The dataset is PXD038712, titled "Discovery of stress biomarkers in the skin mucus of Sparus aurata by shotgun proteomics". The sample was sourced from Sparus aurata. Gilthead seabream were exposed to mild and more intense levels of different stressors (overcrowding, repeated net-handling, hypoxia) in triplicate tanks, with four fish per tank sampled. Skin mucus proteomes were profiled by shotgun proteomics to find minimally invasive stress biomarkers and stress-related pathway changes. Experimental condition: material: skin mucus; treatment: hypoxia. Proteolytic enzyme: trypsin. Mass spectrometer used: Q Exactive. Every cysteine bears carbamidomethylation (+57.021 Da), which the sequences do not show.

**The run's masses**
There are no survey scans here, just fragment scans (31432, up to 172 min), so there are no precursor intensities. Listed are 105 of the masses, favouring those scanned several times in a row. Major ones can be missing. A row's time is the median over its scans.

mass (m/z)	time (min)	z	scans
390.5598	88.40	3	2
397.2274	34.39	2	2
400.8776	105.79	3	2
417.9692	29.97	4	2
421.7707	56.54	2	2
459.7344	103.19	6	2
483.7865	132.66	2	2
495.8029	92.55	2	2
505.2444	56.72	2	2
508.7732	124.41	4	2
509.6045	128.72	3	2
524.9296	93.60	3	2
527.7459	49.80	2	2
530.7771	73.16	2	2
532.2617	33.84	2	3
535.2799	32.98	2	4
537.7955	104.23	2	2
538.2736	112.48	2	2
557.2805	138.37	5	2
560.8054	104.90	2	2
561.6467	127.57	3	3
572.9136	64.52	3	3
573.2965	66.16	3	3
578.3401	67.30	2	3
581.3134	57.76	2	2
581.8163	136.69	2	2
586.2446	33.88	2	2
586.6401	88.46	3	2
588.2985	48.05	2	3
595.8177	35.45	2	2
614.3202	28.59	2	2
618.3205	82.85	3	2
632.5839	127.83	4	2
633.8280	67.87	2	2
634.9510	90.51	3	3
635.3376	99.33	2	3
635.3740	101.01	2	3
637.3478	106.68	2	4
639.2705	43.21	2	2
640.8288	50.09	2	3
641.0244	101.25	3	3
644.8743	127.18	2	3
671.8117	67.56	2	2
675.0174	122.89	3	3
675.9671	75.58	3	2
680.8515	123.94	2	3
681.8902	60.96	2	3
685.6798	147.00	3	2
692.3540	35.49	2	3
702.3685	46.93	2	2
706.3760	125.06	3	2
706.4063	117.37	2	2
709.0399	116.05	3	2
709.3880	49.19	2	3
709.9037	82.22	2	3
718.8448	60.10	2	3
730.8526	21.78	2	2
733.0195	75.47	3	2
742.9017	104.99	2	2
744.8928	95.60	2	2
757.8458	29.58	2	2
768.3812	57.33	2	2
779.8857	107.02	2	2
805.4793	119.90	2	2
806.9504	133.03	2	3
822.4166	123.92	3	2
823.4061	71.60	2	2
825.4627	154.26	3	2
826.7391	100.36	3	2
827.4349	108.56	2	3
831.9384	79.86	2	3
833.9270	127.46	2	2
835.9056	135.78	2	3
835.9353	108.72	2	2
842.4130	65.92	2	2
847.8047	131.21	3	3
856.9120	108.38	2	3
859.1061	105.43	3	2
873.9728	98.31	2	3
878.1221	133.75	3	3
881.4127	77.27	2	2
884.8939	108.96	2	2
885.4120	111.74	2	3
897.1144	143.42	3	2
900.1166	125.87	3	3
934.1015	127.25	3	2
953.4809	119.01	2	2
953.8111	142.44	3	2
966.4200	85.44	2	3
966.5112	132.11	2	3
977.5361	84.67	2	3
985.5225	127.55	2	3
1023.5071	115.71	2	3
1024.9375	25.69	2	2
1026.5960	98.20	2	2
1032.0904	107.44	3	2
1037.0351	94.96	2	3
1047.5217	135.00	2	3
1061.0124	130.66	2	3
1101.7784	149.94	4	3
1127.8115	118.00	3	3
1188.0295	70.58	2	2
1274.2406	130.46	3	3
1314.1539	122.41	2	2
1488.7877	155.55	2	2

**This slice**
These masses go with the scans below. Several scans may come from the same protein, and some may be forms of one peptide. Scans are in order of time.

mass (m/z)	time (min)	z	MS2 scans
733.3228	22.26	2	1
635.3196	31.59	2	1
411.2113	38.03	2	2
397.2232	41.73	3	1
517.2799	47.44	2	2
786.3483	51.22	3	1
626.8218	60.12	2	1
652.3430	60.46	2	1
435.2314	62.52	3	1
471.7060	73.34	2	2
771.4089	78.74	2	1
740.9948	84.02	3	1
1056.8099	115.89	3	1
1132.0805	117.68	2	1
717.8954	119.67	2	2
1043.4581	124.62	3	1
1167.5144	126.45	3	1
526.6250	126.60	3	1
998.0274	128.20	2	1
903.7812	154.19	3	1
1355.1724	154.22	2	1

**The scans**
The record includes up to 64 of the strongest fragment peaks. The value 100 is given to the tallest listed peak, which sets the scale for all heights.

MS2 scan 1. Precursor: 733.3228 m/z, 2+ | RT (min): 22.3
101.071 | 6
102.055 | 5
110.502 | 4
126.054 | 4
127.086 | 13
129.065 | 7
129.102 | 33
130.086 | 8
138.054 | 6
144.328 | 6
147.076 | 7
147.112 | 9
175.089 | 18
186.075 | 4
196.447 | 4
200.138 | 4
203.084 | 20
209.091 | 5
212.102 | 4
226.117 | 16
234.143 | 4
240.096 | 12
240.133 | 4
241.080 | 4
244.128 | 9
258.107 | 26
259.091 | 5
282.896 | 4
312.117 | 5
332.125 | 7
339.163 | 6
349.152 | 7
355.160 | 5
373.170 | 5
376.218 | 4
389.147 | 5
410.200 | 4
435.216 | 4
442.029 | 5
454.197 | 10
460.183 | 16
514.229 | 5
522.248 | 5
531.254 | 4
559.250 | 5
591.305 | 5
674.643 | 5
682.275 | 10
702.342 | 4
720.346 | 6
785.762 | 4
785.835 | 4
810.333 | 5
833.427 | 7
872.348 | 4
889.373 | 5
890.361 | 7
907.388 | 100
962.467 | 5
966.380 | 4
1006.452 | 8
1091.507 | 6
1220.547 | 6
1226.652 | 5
Labelled peaks: 147.112 -> y1+, 234.143 -> y2+, 435.216 -> y4+, 522.248 -> y5+, 682.275 -> y6+, 810.333 -> y7+, 907.388 -> y8+, 454.197 -> y8++, 1006.452 -> y9+, 203.084 -> b2+, 332.125 -> b3+, 460.183 -> b4+, 559.250 -> b5+, 129.102 -> y1-H2O+, 130.086 -> y1-NH3+, 889.373 -> y8-H2O+, 890.361 -> y8-NH3+, 175.089 -> a2+, 531.254 -> a5+, 226.117 -> int PQ, 240.096 -> int EQ-H2O, 258.107 -> int EQ, 389.147 -> int MEQ, 101.071 -> imm. Q, 102.055 -> imm. E
Interpretation: AMEQVPQCSSNSK
Confidence: confident

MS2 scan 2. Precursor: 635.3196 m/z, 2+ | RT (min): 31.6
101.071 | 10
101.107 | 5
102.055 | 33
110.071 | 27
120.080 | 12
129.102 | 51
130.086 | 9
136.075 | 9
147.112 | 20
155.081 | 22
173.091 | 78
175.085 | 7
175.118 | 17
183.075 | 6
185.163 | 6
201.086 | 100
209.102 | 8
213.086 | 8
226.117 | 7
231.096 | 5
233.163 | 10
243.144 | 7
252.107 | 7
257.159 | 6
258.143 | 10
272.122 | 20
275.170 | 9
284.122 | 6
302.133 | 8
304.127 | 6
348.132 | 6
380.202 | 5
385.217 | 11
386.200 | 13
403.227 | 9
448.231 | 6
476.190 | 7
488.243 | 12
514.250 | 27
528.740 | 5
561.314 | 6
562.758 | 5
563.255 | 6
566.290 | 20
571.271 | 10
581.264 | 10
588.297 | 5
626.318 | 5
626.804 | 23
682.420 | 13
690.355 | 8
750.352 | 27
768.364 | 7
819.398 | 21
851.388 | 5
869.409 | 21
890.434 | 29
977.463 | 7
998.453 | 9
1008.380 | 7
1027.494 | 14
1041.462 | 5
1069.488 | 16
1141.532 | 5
Labelled peaks: 175.118 -> y1+, 448.231 -> y4+, 561.314 -> y5+, 690.355 -> y6+, 819.398 -> y7+, 890.434 -> y8+, 1027.494 -> y9+, 514.250 -> y9++, 1141.532 -> y10+, 571.271 -> y10++, 243.144 -> b2+, 380.202 -> b3+, 562.758 -> y10-NH3++, 226.117 -> b2-NH3+, 563.255 -> b5-NH3+, 101.107 -> a1+, 626.318 -> parent-H2O++, 626.804 -> parent-NH3++, 102.055 -> imm. E, 110.071 -> imm. H
Interpretation: KNHAEELAAMR
Confidence: confident

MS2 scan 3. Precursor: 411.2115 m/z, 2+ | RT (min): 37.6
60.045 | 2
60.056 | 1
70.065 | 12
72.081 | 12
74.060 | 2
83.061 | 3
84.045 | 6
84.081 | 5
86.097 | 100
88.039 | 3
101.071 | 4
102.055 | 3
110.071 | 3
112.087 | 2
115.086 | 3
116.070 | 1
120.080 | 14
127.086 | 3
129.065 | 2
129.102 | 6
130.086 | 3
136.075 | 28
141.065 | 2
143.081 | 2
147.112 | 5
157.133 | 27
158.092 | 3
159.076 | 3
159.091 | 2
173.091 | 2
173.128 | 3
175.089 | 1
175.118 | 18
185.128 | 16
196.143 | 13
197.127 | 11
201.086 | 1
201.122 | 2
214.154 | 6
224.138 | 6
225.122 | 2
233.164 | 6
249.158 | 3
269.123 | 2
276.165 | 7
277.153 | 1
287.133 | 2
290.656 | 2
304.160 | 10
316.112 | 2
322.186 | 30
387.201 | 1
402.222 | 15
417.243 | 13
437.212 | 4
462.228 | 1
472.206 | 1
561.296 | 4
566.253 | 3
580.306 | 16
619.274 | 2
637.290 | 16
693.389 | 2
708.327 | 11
Labelled peaks: 175.118 -> y1+, 322.186 -> y2+, 437.212 -> y3+, 566.253 -> y4+, 637.290 -> y5+, 708.327 -> y6+, 185.128 -> b2+, 158.092 -> y1-NH3+, 619.274 -> y5-H2O+, 157.133 -> a2+, 115.086 -> int AA-CO, 143.081 -> int AA, 173.091 -> int AE-CO, 201.086 -> int AE, 316.112 -> int AED, 84.045 -> imm. E-H2O, 86.097 -> imm. L/I, 88.039 -> imm. D, 102.055 -> imm. E, 112.087 -> imm. R-NH3, 120.080 -> imm. F
Interpretation: LAAEDFR
Confidence: confident

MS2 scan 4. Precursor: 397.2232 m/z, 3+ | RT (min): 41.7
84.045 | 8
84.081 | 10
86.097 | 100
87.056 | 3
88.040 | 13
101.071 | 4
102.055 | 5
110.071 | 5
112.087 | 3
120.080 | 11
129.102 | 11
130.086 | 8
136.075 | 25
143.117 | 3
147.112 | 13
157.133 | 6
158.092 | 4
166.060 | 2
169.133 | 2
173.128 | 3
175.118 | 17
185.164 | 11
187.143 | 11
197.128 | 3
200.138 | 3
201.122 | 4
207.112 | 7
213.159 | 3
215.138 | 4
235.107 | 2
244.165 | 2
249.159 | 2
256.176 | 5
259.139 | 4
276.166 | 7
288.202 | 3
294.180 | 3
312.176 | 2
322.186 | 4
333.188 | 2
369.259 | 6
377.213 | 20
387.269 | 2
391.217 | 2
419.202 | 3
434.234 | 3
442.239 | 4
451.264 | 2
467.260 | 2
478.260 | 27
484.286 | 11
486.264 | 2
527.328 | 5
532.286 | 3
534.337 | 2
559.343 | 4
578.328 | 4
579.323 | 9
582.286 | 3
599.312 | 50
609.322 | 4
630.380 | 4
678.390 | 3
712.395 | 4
Labelled peaks: 175.118 -> y1+, 276.166 -> y2+, 377.213 -> y3+, 478.260 -> y4+, 256.176 -> b2+, 369.259 -> b3+, 484.286 -> b4+, 599.312 -> b5+, 712.395 -> b6+, 158.092 -> y1-NH3+, 259.139 -> y2-NH3+, 120.080 -> b2-NH3++, 467.260 -> b4-NH3+, 582.286 -> b5-NH3+, 391.217 -> parent-H2O+++, 185.164 -> int VL-CO, 187.143 -> int LT-CO, 197.128 -> int LT-H2O, 213.159 -> int VL, 215.138 -> int LT, 86.097 -> imm. L/I, 88.040 -> imm. D, 112.087 -> imm. R-NH3
Interpretation: RVLDDLTTTR
Confidence: confident

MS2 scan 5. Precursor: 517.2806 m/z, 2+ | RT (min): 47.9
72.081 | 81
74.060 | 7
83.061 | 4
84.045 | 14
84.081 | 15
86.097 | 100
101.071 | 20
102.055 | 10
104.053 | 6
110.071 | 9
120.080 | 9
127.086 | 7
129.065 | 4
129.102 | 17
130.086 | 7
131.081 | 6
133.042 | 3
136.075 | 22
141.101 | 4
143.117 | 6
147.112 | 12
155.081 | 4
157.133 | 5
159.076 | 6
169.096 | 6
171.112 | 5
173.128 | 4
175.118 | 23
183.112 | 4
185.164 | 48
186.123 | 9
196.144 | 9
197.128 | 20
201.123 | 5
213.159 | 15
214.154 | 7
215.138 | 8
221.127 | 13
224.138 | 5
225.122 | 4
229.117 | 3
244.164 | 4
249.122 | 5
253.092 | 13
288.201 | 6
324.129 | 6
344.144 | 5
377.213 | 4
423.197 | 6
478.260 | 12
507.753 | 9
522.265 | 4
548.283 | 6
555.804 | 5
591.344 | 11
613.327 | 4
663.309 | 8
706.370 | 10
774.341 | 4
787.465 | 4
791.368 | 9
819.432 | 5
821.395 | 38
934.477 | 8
Compared with scan 4, the neutral mass is about 156.10 Da lighter. Recurring here: scan 4's y1+, y3+ and y4+. Shifted by that mass: scan 4's b3+ to 213.159 (b2+ here).
Labelled peaks: 175.118 -> y1+, 377.213 -> y3+, 478.260 -> y4+, 591.344 -> y5+, 706.370 -> y6+, 821.395 -> y7+, 934.477 -> y8+, 213.159 -> b2+, 185.164 -> a2+, 197.128 -> int LT-H2O, 201.123 -> int LD-CO, 215.138 -> int LT, 229.117 -> int LD, 344.144 -> int LDD, 72.081 -> imm. V, 74.060 -> imm. T, 86.097 -> imm. L/I
Interpretation: VLDDLTTTR
Confidence: confident

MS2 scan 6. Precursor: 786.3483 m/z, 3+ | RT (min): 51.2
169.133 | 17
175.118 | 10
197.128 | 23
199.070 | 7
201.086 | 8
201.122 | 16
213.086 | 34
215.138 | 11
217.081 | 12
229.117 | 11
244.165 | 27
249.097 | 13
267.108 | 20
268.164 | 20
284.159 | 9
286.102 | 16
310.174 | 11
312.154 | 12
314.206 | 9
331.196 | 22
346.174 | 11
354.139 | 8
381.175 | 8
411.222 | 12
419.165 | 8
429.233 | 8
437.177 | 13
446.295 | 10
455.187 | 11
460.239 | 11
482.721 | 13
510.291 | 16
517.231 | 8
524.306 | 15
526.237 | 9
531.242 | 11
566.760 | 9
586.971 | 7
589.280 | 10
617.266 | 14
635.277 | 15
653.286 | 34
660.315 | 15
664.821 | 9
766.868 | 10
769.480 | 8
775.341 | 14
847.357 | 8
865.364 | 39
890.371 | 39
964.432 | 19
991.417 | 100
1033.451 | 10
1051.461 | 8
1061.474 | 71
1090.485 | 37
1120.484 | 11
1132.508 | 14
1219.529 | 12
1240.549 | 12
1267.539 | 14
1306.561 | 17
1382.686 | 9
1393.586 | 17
Labelled peaks: 244.165 -> y2+, 331.196 -> y3+, 460.239 -> y4+, 589.280 -> y5+, 660.315 -> y6+, 775.341 -> y7+, 890.371 -> y8+, 991.417 -> y9+, 1090.485 -> y10+, 1219.529 -> y11+, 1306.561 -> y12+, 1393.586 -> y13+, 267.108 -> b2+, 354.139 -> b3+, 455.187 -> b4+, 653.286 -> b6+, 865.364 -> b8+, 964.432 -> b9+, 482.721 -> b9++, 1051.461 -> b10+, 526.237 -> b10++, 1267.539 -> b12+, 249.097 -> b2-H2O+, 437.177 -> b4-H2O+, 635.277 -> b6-H2O+, 847.357 -> b8-H2O+, 1033.451 -> b10-H2O+, 517.231 -> b10-H2O++, 1120.484 -> b11-H2O+, 199.070 -> int SE-H2O, 201.086 -> int AE, 201.122 -> int VT, 213.086 -> int PD, 217.081 -> int SE, 229.117 -> int EV, 312.154 -> int PDV
Interpretation: EHSTPTPDVSSEVTDDAEESPK
Confidence: confident

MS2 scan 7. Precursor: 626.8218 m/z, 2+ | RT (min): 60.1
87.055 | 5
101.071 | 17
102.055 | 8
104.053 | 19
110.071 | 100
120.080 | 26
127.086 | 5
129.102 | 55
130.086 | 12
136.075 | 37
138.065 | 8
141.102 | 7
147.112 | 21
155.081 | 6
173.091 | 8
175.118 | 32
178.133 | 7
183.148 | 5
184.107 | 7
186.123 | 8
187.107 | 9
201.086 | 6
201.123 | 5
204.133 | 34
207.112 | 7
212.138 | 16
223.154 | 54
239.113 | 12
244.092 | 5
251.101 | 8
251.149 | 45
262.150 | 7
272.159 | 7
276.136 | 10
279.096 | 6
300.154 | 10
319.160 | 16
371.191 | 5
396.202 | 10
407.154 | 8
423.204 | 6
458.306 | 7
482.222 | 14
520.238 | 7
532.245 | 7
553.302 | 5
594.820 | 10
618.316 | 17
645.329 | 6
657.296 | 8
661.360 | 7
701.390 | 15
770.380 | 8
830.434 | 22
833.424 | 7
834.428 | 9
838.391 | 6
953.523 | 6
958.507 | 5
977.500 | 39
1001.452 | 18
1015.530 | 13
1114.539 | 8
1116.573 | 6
Labelled peaks: 175.118 -> y1+, 458.306 -> y4+, 701.390 -> y6+, 830.434 -> y7+, 977.500 -> y8+, 553.302 -> y9++, 276.136 -> b2+, 423.204 -> b3+, 212.138 -> b2-CH4SO+, 594.820 -> parent-CH4SO++, 87.055 -> imm. N, 102.055 -> imm. E, 104.053 -> imm. M, 120.080 -> imm. F
Interpretation: M(+15.99)KFENELAVR
Confidence: confident

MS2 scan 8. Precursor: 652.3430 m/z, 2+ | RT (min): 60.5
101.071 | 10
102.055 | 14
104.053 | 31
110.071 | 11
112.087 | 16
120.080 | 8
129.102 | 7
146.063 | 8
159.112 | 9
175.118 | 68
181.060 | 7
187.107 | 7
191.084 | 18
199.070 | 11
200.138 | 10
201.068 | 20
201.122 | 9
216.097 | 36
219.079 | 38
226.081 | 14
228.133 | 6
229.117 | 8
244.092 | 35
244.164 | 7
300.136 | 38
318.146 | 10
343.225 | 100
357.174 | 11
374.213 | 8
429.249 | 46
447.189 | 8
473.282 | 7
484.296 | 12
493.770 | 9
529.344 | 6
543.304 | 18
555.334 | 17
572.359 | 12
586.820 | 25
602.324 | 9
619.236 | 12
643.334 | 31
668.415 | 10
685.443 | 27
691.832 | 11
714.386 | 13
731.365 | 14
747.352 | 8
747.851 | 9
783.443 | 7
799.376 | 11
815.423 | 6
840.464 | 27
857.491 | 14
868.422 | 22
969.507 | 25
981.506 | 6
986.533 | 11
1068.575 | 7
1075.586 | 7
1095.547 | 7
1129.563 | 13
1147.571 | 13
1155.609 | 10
Labelled peaks: 175.118 -> y1+, 572.359 -> y5+, 685.443 -> y6+, 343.225 -> y6++, 857.491 -> y8+, 429.249 -> y8++, 986.533 -> y9+, 493.770 -> y9++, 543.304 -> y10++, 586.820 -> y11++, 219.079 -> b2+, 318.146 -> b3+, 447.189 -> b4+, 619.236 -> b6+, 1129.563 -> b11+, 484.296 -> y4-NH3+, 555.334 -> y5-NH3+, 668.415 -> y6-NH3+, 783.443 -> y7-NH3+, 840.464 -> y8-NH3+, 969.507 -> y9-NH3+, 1068.575 -> y10-NH3+, 1155.609 -> y11-NH3+, 201.068 -> b2-H2O+, 300.136 -> b3-H2O+, 191.084 -> a2+, 643.334 -> parent-H2O++, 159.112 -> int SV-CO, 187.107 -> int SV, 201.122 -> int VE-CO, 229.117 -> int VE, 102.055 -> imm. E, 104.053 -> imm. M, 112.087 -> imm. R-NH3
Interpretation: MSVEGDIAGLRR
Confidence: confident
Probably mixed in: NELSQSAENLHEEVAQR (3+, m/z 651.98): 244.092 -> b2+, 357.174 -> b3+, 374.213 -> y3+, 473.282 -> y4+, 602.324 -> y5+, 731.365 -> y6+, 868.422 -> y7+, 981.506 -> y8+, 1095.547 -> y9+

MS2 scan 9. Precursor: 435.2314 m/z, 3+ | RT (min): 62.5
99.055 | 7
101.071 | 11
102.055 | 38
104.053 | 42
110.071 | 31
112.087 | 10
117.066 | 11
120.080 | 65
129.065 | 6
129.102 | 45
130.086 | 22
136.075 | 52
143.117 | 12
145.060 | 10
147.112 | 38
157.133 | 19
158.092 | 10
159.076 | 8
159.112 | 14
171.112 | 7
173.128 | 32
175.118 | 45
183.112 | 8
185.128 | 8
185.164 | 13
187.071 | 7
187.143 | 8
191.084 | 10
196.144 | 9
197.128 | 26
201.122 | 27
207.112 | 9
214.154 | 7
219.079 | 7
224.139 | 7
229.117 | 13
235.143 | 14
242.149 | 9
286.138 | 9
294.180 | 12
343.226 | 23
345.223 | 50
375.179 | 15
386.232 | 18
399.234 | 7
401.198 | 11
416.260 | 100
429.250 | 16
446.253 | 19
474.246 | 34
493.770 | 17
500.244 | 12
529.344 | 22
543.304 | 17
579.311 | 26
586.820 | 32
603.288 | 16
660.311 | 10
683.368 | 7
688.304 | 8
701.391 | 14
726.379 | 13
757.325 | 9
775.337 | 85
Labelled peaks: 175.118 -> y1+, 345.223 -> y3+, 416.260 -> y4+, 529.344 -> y5+, 701.391 -> y7+, 375.179 -> b3+, 474.246 -> b4+, 603.288 -> b5+, 660.311 -> b6+, 775.337 -> b7+, 158.092 -> y1-NH3+, 399.234 -> y4-NH3+, 757.325 -> b7-H2O+, 446.253 -> a4+, 242.149 -> int IAG, 286.138 -> int VEG, 102.055 -> imm. E, 104.053 -> imm. M, 112.087 -> imm. R-NH3
Interpretation: RMSVEGDIAGLR
Confidence: confident

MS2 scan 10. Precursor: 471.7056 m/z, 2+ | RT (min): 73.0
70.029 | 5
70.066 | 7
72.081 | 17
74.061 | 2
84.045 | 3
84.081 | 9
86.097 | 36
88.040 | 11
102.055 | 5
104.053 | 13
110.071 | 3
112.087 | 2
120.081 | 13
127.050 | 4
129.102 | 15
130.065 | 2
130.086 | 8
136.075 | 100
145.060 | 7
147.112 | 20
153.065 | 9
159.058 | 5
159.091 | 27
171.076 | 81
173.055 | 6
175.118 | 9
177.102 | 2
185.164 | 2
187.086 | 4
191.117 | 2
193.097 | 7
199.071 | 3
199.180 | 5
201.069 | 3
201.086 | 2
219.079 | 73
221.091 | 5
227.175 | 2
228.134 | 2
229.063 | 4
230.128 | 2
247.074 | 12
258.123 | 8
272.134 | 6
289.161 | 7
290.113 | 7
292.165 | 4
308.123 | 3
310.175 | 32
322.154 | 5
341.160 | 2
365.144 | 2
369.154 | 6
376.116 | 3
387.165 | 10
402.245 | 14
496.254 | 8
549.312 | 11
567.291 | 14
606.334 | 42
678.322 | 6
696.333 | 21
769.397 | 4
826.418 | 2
Labelled peaks: 147.112 -> y1+, 310.175 -> y2+, 496.254 -> y3+, 567.291 -> y4+, 696.333 -> y5+, 247.074 -> b2+, 376.116 -> b3+, 129.102 -> y1-H2O+, 130.086 -> y1-NH3+, 292.165 -> y2-H2O+, 678.322 -> y5-H2O+, 229.063 -> b2-H2O+, 88.040 -> a1+, 219.079 -> a2+, 201.086 -> int EA, 230.128 -> int AW-CO, 258.123 -> int AW, 369.154 -> int EAW-H2O, 387.165 -> int EAW, 84.045 -> imm. E-H2O, 84.081 -> imm. K-NH3, 102.055 -> imm. E, 104.053 -> imm. M, 136.075 -> imm. Y, 159.091 -> imm. W
Interpretation: DMEAWYK
Confidence: confident

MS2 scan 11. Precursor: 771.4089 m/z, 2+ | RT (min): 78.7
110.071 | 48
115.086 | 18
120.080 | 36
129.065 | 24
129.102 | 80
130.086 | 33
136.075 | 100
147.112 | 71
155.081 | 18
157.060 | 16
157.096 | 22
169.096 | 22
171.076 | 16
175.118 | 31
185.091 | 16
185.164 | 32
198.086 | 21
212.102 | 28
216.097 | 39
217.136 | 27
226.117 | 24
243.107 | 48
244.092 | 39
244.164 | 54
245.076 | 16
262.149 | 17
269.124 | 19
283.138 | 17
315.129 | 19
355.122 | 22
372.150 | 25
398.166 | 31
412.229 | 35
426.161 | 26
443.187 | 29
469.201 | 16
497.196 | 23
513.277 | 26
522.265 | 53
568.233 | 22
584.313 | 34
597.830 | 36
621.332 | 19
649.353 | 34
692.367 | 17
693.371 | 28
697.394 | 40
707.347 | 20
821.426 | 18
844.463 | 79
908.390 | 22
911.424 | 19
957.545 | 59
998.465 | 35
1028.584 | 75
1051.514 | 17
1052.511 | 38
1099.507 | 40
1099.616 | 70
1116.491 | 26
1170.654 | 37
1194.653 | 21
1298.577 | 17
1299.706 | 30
Labelled peaks: 147.112 -> y1+, 412.229 -> y4+, 513.277 -> y5+, 584.313 -> y6+, 697.394 -> y7+, 844.463 -> y8+, 957.545 -> y9+, 1028.584 -> y10+, 1099.616 -> y11+, 1170.654 -> y12+, 1299.706 -> y13+, 129.065 -> b2+, 243.107 -> b3+, 372.150 -> b4+, 443.187 -> b5+, 129.102 -> y1-H2O+, 130.086 -> y1-NH3+, 355.122 -> b4-NH3+, 426.161 -> b5-NH3+, 497.196 -> b6-NH3+, 568.233 -> b7-NH3+, 216.097 -> int NE-CO, 244.092 -> int NE, 315.129 -> int NEA, 110.071 -> imm. H, 120.080 -> imm. F
Interpretation: AGNEAAALFLATHGAK
Confidence: confident

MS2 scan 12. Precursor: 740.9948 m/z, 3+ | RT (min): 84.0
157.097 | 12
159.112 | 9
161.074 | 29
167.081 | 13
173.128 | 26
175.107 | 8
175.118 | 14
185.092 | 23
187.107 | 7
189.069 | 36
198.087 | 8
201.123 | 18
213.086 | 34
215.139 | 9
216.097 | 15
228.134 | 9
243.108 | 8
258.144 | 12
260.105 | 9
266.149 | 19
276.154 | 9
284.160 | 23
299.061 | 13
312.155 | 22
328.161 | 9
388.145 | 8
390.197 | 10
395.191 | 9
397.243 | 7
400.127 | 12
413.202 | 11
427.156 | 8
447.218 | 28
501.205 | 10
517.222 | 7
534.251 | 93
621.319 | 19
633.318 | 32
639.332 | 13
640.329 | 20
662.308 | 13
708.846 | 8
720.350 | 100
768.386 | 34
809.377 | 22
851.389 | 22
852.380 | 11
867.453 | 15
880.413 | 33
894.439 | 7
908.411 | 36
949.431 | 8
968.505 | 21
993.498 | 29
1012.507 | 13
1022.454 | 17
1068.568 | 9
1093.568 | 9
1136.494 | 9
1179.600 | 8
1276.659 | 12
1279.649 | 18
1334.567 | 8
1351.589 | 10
Labelled peaks: 276.154 -> y2+, 390.197 -> y3+, 447.218 -> y4+, 534.251 -> y5+, 633.318 -> y6+, 720.350 -> y7+, 851.389 -> y8+, 908.411 -> y9+, 1022.454 -> y10+, 1136.494 -> y11+, 1351.589 -> y14+, 189.069 -> b2+, 260.105 -> b3+, 258.144 -> y2-H2O+, 517.222 -> y5-NH3+, 1334.567 -> y14-NH3+, 161.074 -> a2+, 157.097 -> int GV, 159.112 -> int SV-CO, 187.107 -> int SV, 198.087 -> int TN-H2O, 216.097 -> int TN, 388.145 -> int SGNE
Interpretation: GMAGSFYGVGGTNNGMSVSGNEK
Confidence: confident

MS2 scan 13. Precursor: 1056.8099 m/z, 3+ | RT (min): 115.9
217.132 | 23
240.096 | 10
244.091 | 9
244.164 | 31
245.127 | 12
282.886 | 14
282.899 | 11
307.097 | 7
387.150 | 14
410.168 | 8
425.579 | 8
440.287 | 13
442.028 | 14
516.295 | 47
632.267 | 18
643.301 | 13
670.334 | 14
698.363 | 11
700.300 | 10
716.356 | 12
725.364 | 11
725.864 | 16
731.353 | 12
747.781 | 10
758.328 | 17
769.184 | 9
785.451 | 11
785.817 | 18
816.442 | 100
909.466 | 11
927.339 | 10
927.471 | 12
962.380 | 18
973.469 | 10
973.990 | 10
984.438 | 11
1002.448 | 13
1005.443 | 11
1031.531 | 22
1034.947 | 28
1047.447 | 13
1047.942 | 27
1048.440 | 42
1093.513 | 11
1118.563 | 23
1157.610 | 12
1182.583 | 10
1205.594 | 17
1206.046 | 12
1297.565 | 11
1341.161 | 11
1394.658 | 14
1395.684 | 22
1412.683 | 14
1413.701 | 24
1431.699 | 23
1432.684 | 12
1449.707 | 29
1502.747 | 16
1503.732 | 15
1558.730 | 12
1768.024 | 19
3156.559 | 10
Labelled peaks: 816.442 -> y8+, 1031.531 -> y10+, 1118.563 -> y11+, 1205.594 -> y12+, 1449.707 -> y14+, 725.364 -> y14++, 1206.046 -> y24++, 643.301 -> b7+, 758.328 -> b8+, 1002.448 -> b10+, 927.471 -> y9-NH3+, 1431.699 -> y14-H2O+, 1432.684 -> y14-NH3+, 716.356 -> y14-H2O++, 984.438 -> b10-H2O+, 387.150 -> int PSSD, 632.267 -> int PFGSQD, 725.864 -> y14++ isotope
Interpretation: VNATGEADPFGSQDGGTDPFSSSQPSSDLAVK
Confidence: probable

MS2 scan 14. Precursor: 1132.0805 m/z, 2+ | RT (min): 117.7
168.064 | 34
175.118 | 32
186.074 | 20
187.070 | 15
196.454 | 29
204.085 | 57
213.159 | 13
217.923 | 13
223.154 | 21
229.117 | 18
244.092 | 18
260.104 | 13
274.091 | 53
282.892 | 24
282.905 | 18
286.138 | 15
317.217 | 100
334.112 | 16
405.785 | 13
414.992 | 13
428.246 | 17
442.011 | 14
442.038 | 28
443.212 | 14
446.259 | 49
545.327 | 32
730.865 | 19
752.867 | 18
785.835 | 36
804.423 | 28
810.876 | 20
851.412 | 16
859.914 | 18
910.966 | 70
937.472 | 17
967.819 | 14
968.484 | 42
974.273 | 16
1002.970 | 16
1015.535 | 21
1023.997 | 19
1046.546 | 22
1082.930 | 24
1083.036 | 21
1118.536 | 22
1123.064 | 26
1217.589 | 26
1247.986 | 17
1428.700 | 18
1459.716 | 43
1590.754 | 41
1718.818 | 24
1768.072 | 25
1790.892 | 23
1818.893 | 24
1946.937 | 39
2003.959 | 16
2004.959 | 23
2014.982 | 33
Labelled peaks: 317.217 -> y3+, 446.259 -> y4+, 545.327 -> y5+, 804.423 -> y7+, 1046.546 -> y9+, 910.966 -> y16++, 968.484 -> y17++, 213.159 -> b2+, 443.212 -> b4+, 1015.535 -> b9+, 1217.589 -> b11+, 1459.716 -> b13+, 1590.754 -> b14+, 1718.818 -> b15+, 859.914 -> b15++, 1946.937 -> b17+, 2003.959 -> b18+, 428.246 -> y4-H2O+, 1123.064 -> parent-H2O++, 187.070 -> int EG, 229.117 -> int LD, 260.104 -> int MQ, 286.138 -> int VEG, 2004.959 -> b18+ isotope
Interpretation: VLDDLTTTRSDLEMQVEGLK
Confidence: confident

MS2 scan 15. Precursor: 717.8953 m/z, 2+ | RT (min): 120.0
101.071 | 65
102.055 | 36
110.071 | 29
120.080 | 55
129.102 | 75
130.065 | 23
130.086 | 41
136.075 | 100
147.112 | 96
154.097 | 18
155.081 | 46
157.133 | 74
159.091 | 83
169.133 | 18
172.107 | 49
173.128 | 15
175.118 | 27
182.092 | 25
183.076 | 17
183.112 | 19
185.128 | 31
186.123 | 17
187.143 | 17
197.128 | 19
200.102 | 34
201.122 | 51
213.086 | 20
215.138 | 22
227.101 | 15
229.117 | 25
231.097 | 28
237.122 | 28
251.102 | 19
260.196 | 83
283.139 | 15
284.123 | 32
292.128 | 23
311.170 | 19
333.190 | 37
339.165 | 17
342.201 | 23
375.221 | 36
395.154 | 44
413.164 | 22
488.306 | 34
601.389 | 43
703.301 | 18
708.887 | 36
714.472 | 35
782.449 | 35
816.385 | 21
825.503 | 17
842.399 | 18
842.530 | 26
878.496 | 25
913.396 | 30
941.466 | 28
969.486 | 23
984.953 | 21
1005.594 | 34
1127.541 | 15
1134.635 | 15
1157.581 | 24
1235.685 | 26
Labelled peaks: 147.112 -> y1+, 260.196 -> y2+, 375.221 -> y3+, 488.306 -> y4+, 601.389 -> y5+, 714.472 -> y6+, 842.530 -> y7+, 1005.594 -> y8+, 1134.635 -> y9+, 1235.685 -> y10+, 200.102 -> b2+, 129.102 -> y1-H2O+, 130.086 -> y1-NH3+, 825.503 -> y7-NH3+, 182.092 -> b2-H2O+, 183.076 -> b2-NH3+, 283.139 -> b3-H2O+, 284.123 -> b3-NH3+, 413.164 -> b4-NH3+, 703.301 -> b6-H2O+, 816.385 -> b7-H2O+, 1157.581 -> b10-H2O+, 101.071 -> a1+, 172.107 -> a2+, 708.887 -> parent-H2O++, 201.122 -> int LD-CO, 213.086 -> int TE-H2O, 229.117 -> int LD, 231.097 -> int TE, 292.128 -> int YQ, 342.201 -> int LLD, 102.055 -> imm. E, 136.075 -> imm. Y
Interpretation: QATEYQILLDIK
Confidence: confident

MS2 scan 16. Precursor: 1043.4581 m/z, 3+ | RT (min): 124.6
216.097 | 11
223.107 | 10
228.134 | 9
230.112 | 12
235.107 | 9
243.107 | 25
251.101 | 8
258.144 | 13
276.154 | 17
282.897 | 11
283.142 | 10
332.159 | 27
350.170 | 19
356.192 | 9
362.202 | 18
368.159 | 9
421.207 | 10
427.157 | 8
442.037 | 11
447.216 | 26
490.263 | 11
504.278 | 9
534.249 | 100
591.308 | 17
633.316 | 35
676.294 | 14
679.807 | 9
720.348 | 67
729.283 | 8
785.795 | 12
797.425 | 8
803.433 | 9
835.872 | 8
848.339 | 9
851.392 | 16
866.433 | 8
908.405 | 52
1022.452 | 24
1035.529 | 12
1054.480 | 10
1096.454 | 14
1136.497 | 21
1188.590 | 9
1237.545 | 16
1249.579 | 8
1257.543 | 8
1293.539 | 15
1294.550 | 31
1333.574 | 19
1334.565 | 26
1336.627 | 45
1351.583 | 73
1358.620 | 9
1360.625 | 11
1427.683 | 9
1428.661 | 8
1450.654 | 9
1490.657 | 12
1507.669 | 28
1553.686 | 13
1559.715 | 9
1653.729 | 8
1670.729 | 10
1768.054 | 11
Compared with scan 12, this peptide measures about 907.39 Da heavier. Recurring here: that scan's y4+, y5+, y6+, y7+, y8+, y10+, y11+ and y14+. Shifted by that mass: scan 12's b2+ to 1096.454 (b11+ here).
Labelled peaks: 276.154 -> y2+, 447.216 -> y4+, 534.249 -> y5+, 633.316 -> y6+, 720.348 -> y7+, 851.392 -> y8+, 1022.452 -> y10+, 1136.497 -> y11+, 1237.545 -> y12+, 1294.550 -> y13+, 1351.583 -> y14+, 676.294 -> y14++, 1450.654 -> y15+, 1507.669 -> y16+, 1670.729 -> y17+, 835.872 -> y17++, 350.170 -> b3+, 421.207 -> b4+, 908.405 -> b9+, 1096.454 -> b11+, 258.144 -> y2-H2O+, 1333.574 -> y14-H2O+, 1334.565 -> y14-NH3+, 1490.657 -> y16-NH3+, 332.159 -> b3-H2O+, 1293.539 -> b14-H2O+, 216.097 -> int TN, 223.107 -> int SY-CO, 235.107 -> int YA, 251.101 -> int SY, 368.159 -> int FYG
Interpretation: VSYASDGLDGMAGSFYGVGGTNNGMSVSGNEK
Confidence: confident

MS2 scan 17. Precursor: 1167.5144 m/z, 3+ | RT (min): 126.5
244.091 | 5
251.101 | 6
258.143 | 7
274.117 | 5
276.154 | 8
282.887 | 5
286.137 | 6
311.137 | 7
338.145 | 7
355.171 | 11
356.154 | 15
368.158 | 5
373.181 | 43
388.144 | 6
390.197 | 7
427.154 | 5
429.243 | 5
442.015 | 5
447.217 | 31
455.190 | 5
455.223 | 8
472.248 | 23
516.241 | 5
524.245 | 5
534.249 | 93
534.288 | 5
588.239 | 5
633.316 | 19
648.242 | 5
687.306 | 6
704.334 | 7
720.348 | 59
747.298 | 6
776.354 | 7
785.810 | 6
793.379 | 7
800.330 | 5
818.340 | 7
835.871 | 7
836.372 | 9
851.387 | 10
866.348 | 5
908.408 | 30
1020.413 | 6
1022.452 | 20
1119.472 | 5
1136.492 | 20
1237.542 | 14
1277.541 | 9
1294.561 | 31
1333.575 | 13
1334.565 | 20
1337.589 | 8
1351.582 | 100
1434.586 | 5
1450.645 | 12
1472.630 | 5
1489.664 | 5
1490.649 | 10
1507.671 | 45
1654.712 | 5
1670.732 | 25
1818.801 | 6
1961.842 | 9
Relative to scan 16, this peptide measures about 372.17 Da heavier. Recurring here: scan 16's y11+, y12+, y13+, y14+, y15+, y16+, y17+ and y17++. Moved by the same mass: scan 16's b4+ to 793.379 (b7+ here).
Labelled peaks: 276.154 -> y2+, 390.197 -> y3+, 447.217 -> y4+, 534.249 -> y5+, 633.316 -> y6+, 720.348 -> y7+, 851.387 -> y8+, 908.408 -> y9+, 1022.452 -> y10+, 1136.492 -> y11+, 1237.542 -> y12+, 1294.561 -> y13+, 1351.582 -> y14+, 1450.645 -> y15+, 1507.671 -> y16+, 1670.732 -> y17+, 835.871 -> y17++, 1961.842 -> y20+, 373.181 -> b3+, 472.248 -> b4+, 793.379 -> b7+, 1337.589 -> b13+, 258.143 -> y2-H2O+, 516.241 -> y5-H2O+, 1119.472 -> y11-NH3+, 1277.541 -> y13-NH3+, 1333.575 -> y14-H2O+, 1334.565 -> y14-NH3+, 1489.664 -> y16-H2O+, 1490.649 -> y16-NH3+, 355.171 -> b3-H2O+, 356.154 -> b3-NH3+, 455.223 -> b4-NH3+, 704.334 -> b6-H2O+, 776.354 -> b7-NH3+, 244.091 -> int NE, 251.101 -> int SY, 286.137 -> int DGL, 311.137 -> int FY, 368.158 -> int FYG, 388.144 -> int SGNE, 455.190 -> int GSFY, 836.372 -> y17++ isotope
Interpretation: NTR(+0.98)VSYASDGLDGMAGSFYGVGGTNNGMSVSGNEK
Confidence: confident

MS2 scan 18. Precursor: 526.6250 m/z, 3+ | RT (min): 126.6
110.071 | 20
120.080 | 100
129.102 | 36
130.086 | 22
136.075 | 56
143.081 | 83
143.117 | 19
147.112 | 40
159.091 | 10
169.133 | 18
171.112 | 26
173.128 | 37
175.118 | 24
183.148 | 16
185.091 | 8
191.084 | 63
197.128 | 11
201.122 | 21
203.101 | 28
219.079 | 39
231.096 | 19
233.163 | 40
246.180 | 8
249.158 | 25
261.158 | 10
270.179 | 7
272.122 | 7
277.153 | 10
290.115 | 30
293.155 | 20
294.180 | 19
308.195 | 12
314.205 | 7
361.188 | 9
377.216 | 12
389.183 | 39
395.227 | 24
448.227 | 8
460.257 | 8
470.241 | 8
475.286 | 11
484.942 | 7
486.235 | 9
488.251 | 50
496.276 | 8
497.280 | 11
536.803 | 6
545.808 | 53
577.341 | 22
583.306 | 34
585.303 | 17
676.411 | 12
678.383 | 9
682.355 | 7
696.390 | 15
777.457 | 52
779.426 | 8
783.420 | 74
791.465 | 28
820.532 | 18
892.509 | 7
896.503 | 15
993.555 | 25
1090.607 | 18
Labelled peaks: 147.112 -> y1+, 294.180 -> y2+, 395.227 -> y3+, 496.276 -> y4+, 583.306 -> y5+, 696.390 -> y6+, 783.420 -> y7+, 896.503 -> y8+, 993.555 -> y9+, 497.280 -> y9++, 1090.607 -> y10+, 545.808 -> y10++, 219.079 -> b2+, 290.115 -> b3+, 389.183 -> b4+, 488.251 -> b5+, 585.303 -> b6+, 682.355 -> b7+, 129.102 -> y1-H2O+, 130.086 -> y1-NH3+, 277.153 -> y2-NH3+, 377.216 -> y3-H2O+, 678.383 -> y6-H2O+, 536.803 -> y10-H2O++, 470.241 -> b5-H2O+, 191.084 -> a2+, 361.188 -> a4+, 460.257 -> a5+, 143.117 -> int AV-CO, 169.133 -> int VP-CO, 171.112 -> int AV, 173.128 -> int IS-CO, 185.091 -> int TT-H2O, 197.128 -> int VP, 201.122 -> int IS, 203.101 -> int TT, 270.179 -> int AVV, 308.195 -> int PPI, 314.205 -> int ISL, 120.080 -> imm. F
Interpretation: SMAVVPPISLSTTFK
Confidence: confident

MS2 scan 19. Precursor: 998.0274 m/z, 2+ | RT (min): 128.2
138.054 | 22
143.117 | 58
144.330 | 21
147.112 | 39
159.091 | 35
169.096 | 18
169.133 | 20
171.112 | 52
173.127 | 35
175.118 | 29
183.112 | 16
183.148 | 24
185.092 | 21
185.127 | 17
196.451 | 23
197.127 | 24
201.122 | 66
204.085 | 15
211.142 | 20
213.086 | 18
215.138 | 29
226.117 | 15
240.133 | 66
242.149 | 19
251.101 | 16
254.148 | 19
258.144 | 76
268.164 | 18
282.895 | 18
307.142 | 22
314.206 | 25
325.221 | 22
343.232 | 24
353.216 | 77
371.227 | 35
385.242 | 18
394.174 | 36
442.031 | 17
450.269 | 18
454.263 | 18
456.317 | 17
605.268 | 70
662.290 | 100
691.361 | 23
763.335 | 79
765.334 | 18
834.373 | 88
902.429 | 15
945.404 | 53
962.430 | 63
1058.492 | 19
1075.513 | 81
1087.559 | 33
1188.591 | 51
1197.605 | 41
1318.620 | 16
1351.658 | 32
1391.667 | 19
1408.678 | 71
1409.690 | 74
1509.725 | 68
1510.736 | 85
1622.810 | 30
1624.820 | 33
Labelled peaks: no assignments
Interpretation: no confident match

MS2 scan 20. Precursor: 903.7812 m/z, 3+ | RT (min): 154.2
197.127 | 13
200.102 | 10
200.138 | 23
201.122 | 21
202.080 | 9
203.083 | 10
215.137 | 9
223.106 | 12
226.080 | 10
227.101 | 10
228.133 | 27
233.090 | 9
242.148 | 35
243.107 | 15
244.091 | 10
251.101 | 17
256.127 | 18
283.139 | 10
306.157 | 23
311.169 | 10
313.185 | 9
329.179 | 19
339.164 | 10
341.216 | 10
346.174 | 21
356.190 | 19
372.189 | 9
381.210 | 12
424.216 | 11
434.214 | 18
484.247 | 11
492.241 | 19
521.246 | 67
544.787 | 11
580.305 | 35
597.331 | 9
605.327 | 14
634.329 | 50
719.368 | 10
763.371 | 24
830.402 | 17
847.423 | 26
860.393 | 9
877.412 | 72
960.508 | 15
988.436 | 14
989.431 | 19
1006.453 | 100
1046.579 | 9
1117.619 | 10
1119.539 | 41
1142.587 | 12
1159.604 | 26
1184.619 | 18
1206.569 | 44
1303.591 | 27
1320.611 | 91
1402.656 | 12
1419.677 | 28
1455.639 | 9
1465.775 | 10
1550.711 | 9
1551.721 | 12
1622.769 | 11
Labelled peaks: 306.157 -> y2+, 434.214 -> y3+, 521.246 -> y4+, 634.329 -> y5+, 763.371 -> y6+, 877.412 -> y7+, 1006.453 -> y8+, 1119.539 -> y9+, 1206.569 -> y10+, 1320.611 -> y11+, 1419.677 -> y12+, 1550.711 -> y13+, 251.101 -> b2+, 492.241 -> b4+, 605.327 -> b5+, 719.368 -> b6+, 847.423 -> b7+, 960.508 -> b8+, 1159.604 -> b10+, 860.393 -> y7-NH3+, 988.436 -> y8-H2O+, 989.431 -> y8-NH3+, 1303.591 -> y11-NH3+, 1402.656 -> y12-NH3+, 233.090 -> b2-H2O+, 346.174 -> b3-H2O+, 830.402 -> b7-NH3+, 223.106 -> a2+, 200.102 -> int QA, 200.138 -> int LN-CO, 201.122 -> int SL, 202.080 -> int NS, 203.083 -> int AM, 226.080 -> int EN-H2O, 228.133 -> int LN, 242.148 -> int LQ, 243.107 -> int NQ, 244.091 -> int EN, 311.169 -> int SLQ-H2O, 313.185 -> int LQA, 329.179 -> int SLQ, 356.190 -> int QLN, 484.247 -> int QLNQ, 1551.721 -> y13+ isotope
Interpretation: YSLQLNQLQAMVNSLENELSQMR
Confidence: confident

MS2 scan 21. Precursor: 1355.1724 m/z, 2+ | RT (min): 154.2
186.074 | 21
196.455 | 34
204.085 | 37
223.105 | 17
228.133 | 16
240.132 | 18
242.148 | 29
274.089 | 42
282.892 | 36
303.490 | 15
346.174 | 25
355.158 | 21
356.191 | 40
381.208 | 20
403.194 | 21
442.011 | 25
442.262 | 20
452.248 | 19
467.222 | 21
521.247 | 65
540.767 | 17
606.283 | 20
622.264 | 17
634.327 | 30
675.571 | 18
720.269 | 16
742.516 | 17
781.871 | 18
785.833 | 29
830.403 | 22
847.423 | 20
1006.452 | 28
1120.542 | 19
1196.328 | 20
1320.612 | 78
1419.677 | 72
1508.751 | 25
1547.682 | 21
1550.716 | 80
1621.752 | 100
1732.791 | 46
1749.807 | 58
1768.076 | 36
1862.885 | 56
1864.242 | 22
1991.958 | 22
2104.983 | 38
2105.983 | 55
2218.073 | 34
The same neutral mass as scan 20, at another charge and at about the same time. Shared peaks include scan 20's b7+, y4+, y5+, y8+, y11+, y12+ and y13+.
Labelled peaks: 521.247 -> y4+, 634.327 -> y5+, 1006.452 -> y8+, 1320.612 -> y11+, 1419.677 -> y12+, 1550.716 -> y13+, 1621.752 -> y14+, 1749.807 -> y15+, 1862.885 -> y16+, 2104.983 -> y18+, 2218.073 -> y19+, 847.423 -> b7+, 1732.791 -> y15-NH3+, 346.174 -> b3-H2O+, 830.403 -> b7-NH3+, 223.105 -> a2+, 228.133 -> int LN, 242.148 -> int LQ, 356.191 -> int QLN, 442.262 -> int SLQL, 2105.983 -> y18+ isotope
Interpretation: YSLQLNQLQAMVNSLENELSQMR
Confidence: confident

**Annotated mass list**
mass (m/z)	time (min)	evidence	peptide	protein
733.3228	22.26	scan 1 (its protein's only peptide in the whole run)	AMEQVPQCSSNSK	slc4a1ap (rests on one peptide)
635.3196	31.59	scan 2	KNHAEELAAMR	Keratin 97 (A0A671TRP5) (or a close relative)
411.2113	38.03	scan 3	LAAEDFR	Keratin 97 (A0A671TRP5) (or a close relative)
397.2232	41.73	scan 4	RVLDDLTTTR	Keratin 97 (A0A671TRP5) (or a close relative)
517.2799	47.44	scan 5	VLDDLTTTR	Keratin 97 (A0A671TRP5) (or a close relative)
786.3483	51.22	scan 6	EHSTPTPDVSSEVTDDAEESPK	EPS15
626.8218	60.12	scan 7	M(+15.99)KFENELAVR	Keratin 97 (A0A671TRP5) (or a close relative)
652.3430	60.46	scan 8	MSVEGDIAGLRR	Keratin 97 (A0A671TRP5) (or a close relative)
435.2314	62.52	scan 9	RMSVEGDIAGLR	Keratin 97 (A0A671TRP5) (or a close relative)
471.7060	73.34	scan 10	DMEAWYK	Keratin 97 (A0A671TRP5) (or a close relative)
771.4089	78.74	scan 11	AGNEAAALFLATHGAK	ANKFY1
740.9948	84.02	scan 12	GMAGSFYGVGGTNNGMSVSGNEK	Keratin 97 (A0A671TRP5) (or a close relative)
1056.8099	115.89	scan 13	VNATGEADPFGSQDGGTDPFSSSQPSSDLAVK	EPS15
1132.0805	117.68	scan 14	VLDDLTTTRSDLEMQVEGLK	Keratin 97 (A0A671TRP5) (or a close relative)
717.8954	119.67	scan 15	QATEYQILLDIK	Keratin 97 (A0A671TRP5) (or a close relative)
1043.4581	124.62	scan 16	VSYASDGLDGMAGSFYGVGGTNNGMSVSGNEK	Keratin 97 (A0A671TRP5) (or a close relative)
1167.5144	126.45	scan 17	NTR(+0.98)VSYASDGLDGMAGSFYGVGGTNNGMSVSGNEK	Keratin 97 (A0A671TRP5) (or a close relative)
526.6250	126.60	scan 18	SMAVVPPISLSTTFK	CTH
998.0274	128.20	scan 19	no label	-
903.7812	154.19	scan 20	YSLQLNQLQAMVNSLENELSQMR	Keratin 97 (A0A671TRP5) (or a close relative)
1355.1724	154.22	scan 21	YSLQLNQLQAMVNSLENELSQMR	Keratin 97 (A0A671TRP5) (or a close relative)

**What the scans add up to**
- Scans 2, 3, 4, 5, 7, 8, 9, 10, 12, 14, 15, 16, 17, 20 and 21: 14 peptides of Keratin 97 (LOC115578798, A0A671TRP5). These scans cover residues 35-69, 147-195, 203-213, 254-260, 319-341 and 347-358 of its 430 residues.
- Scans 6 and 13: 2 peptides of Epidermal growth factor receptor pathway substrate 15 (EPS15, A0A671VFY9). These scans cover residues 686-707 and 886-917 of its 1125 residues.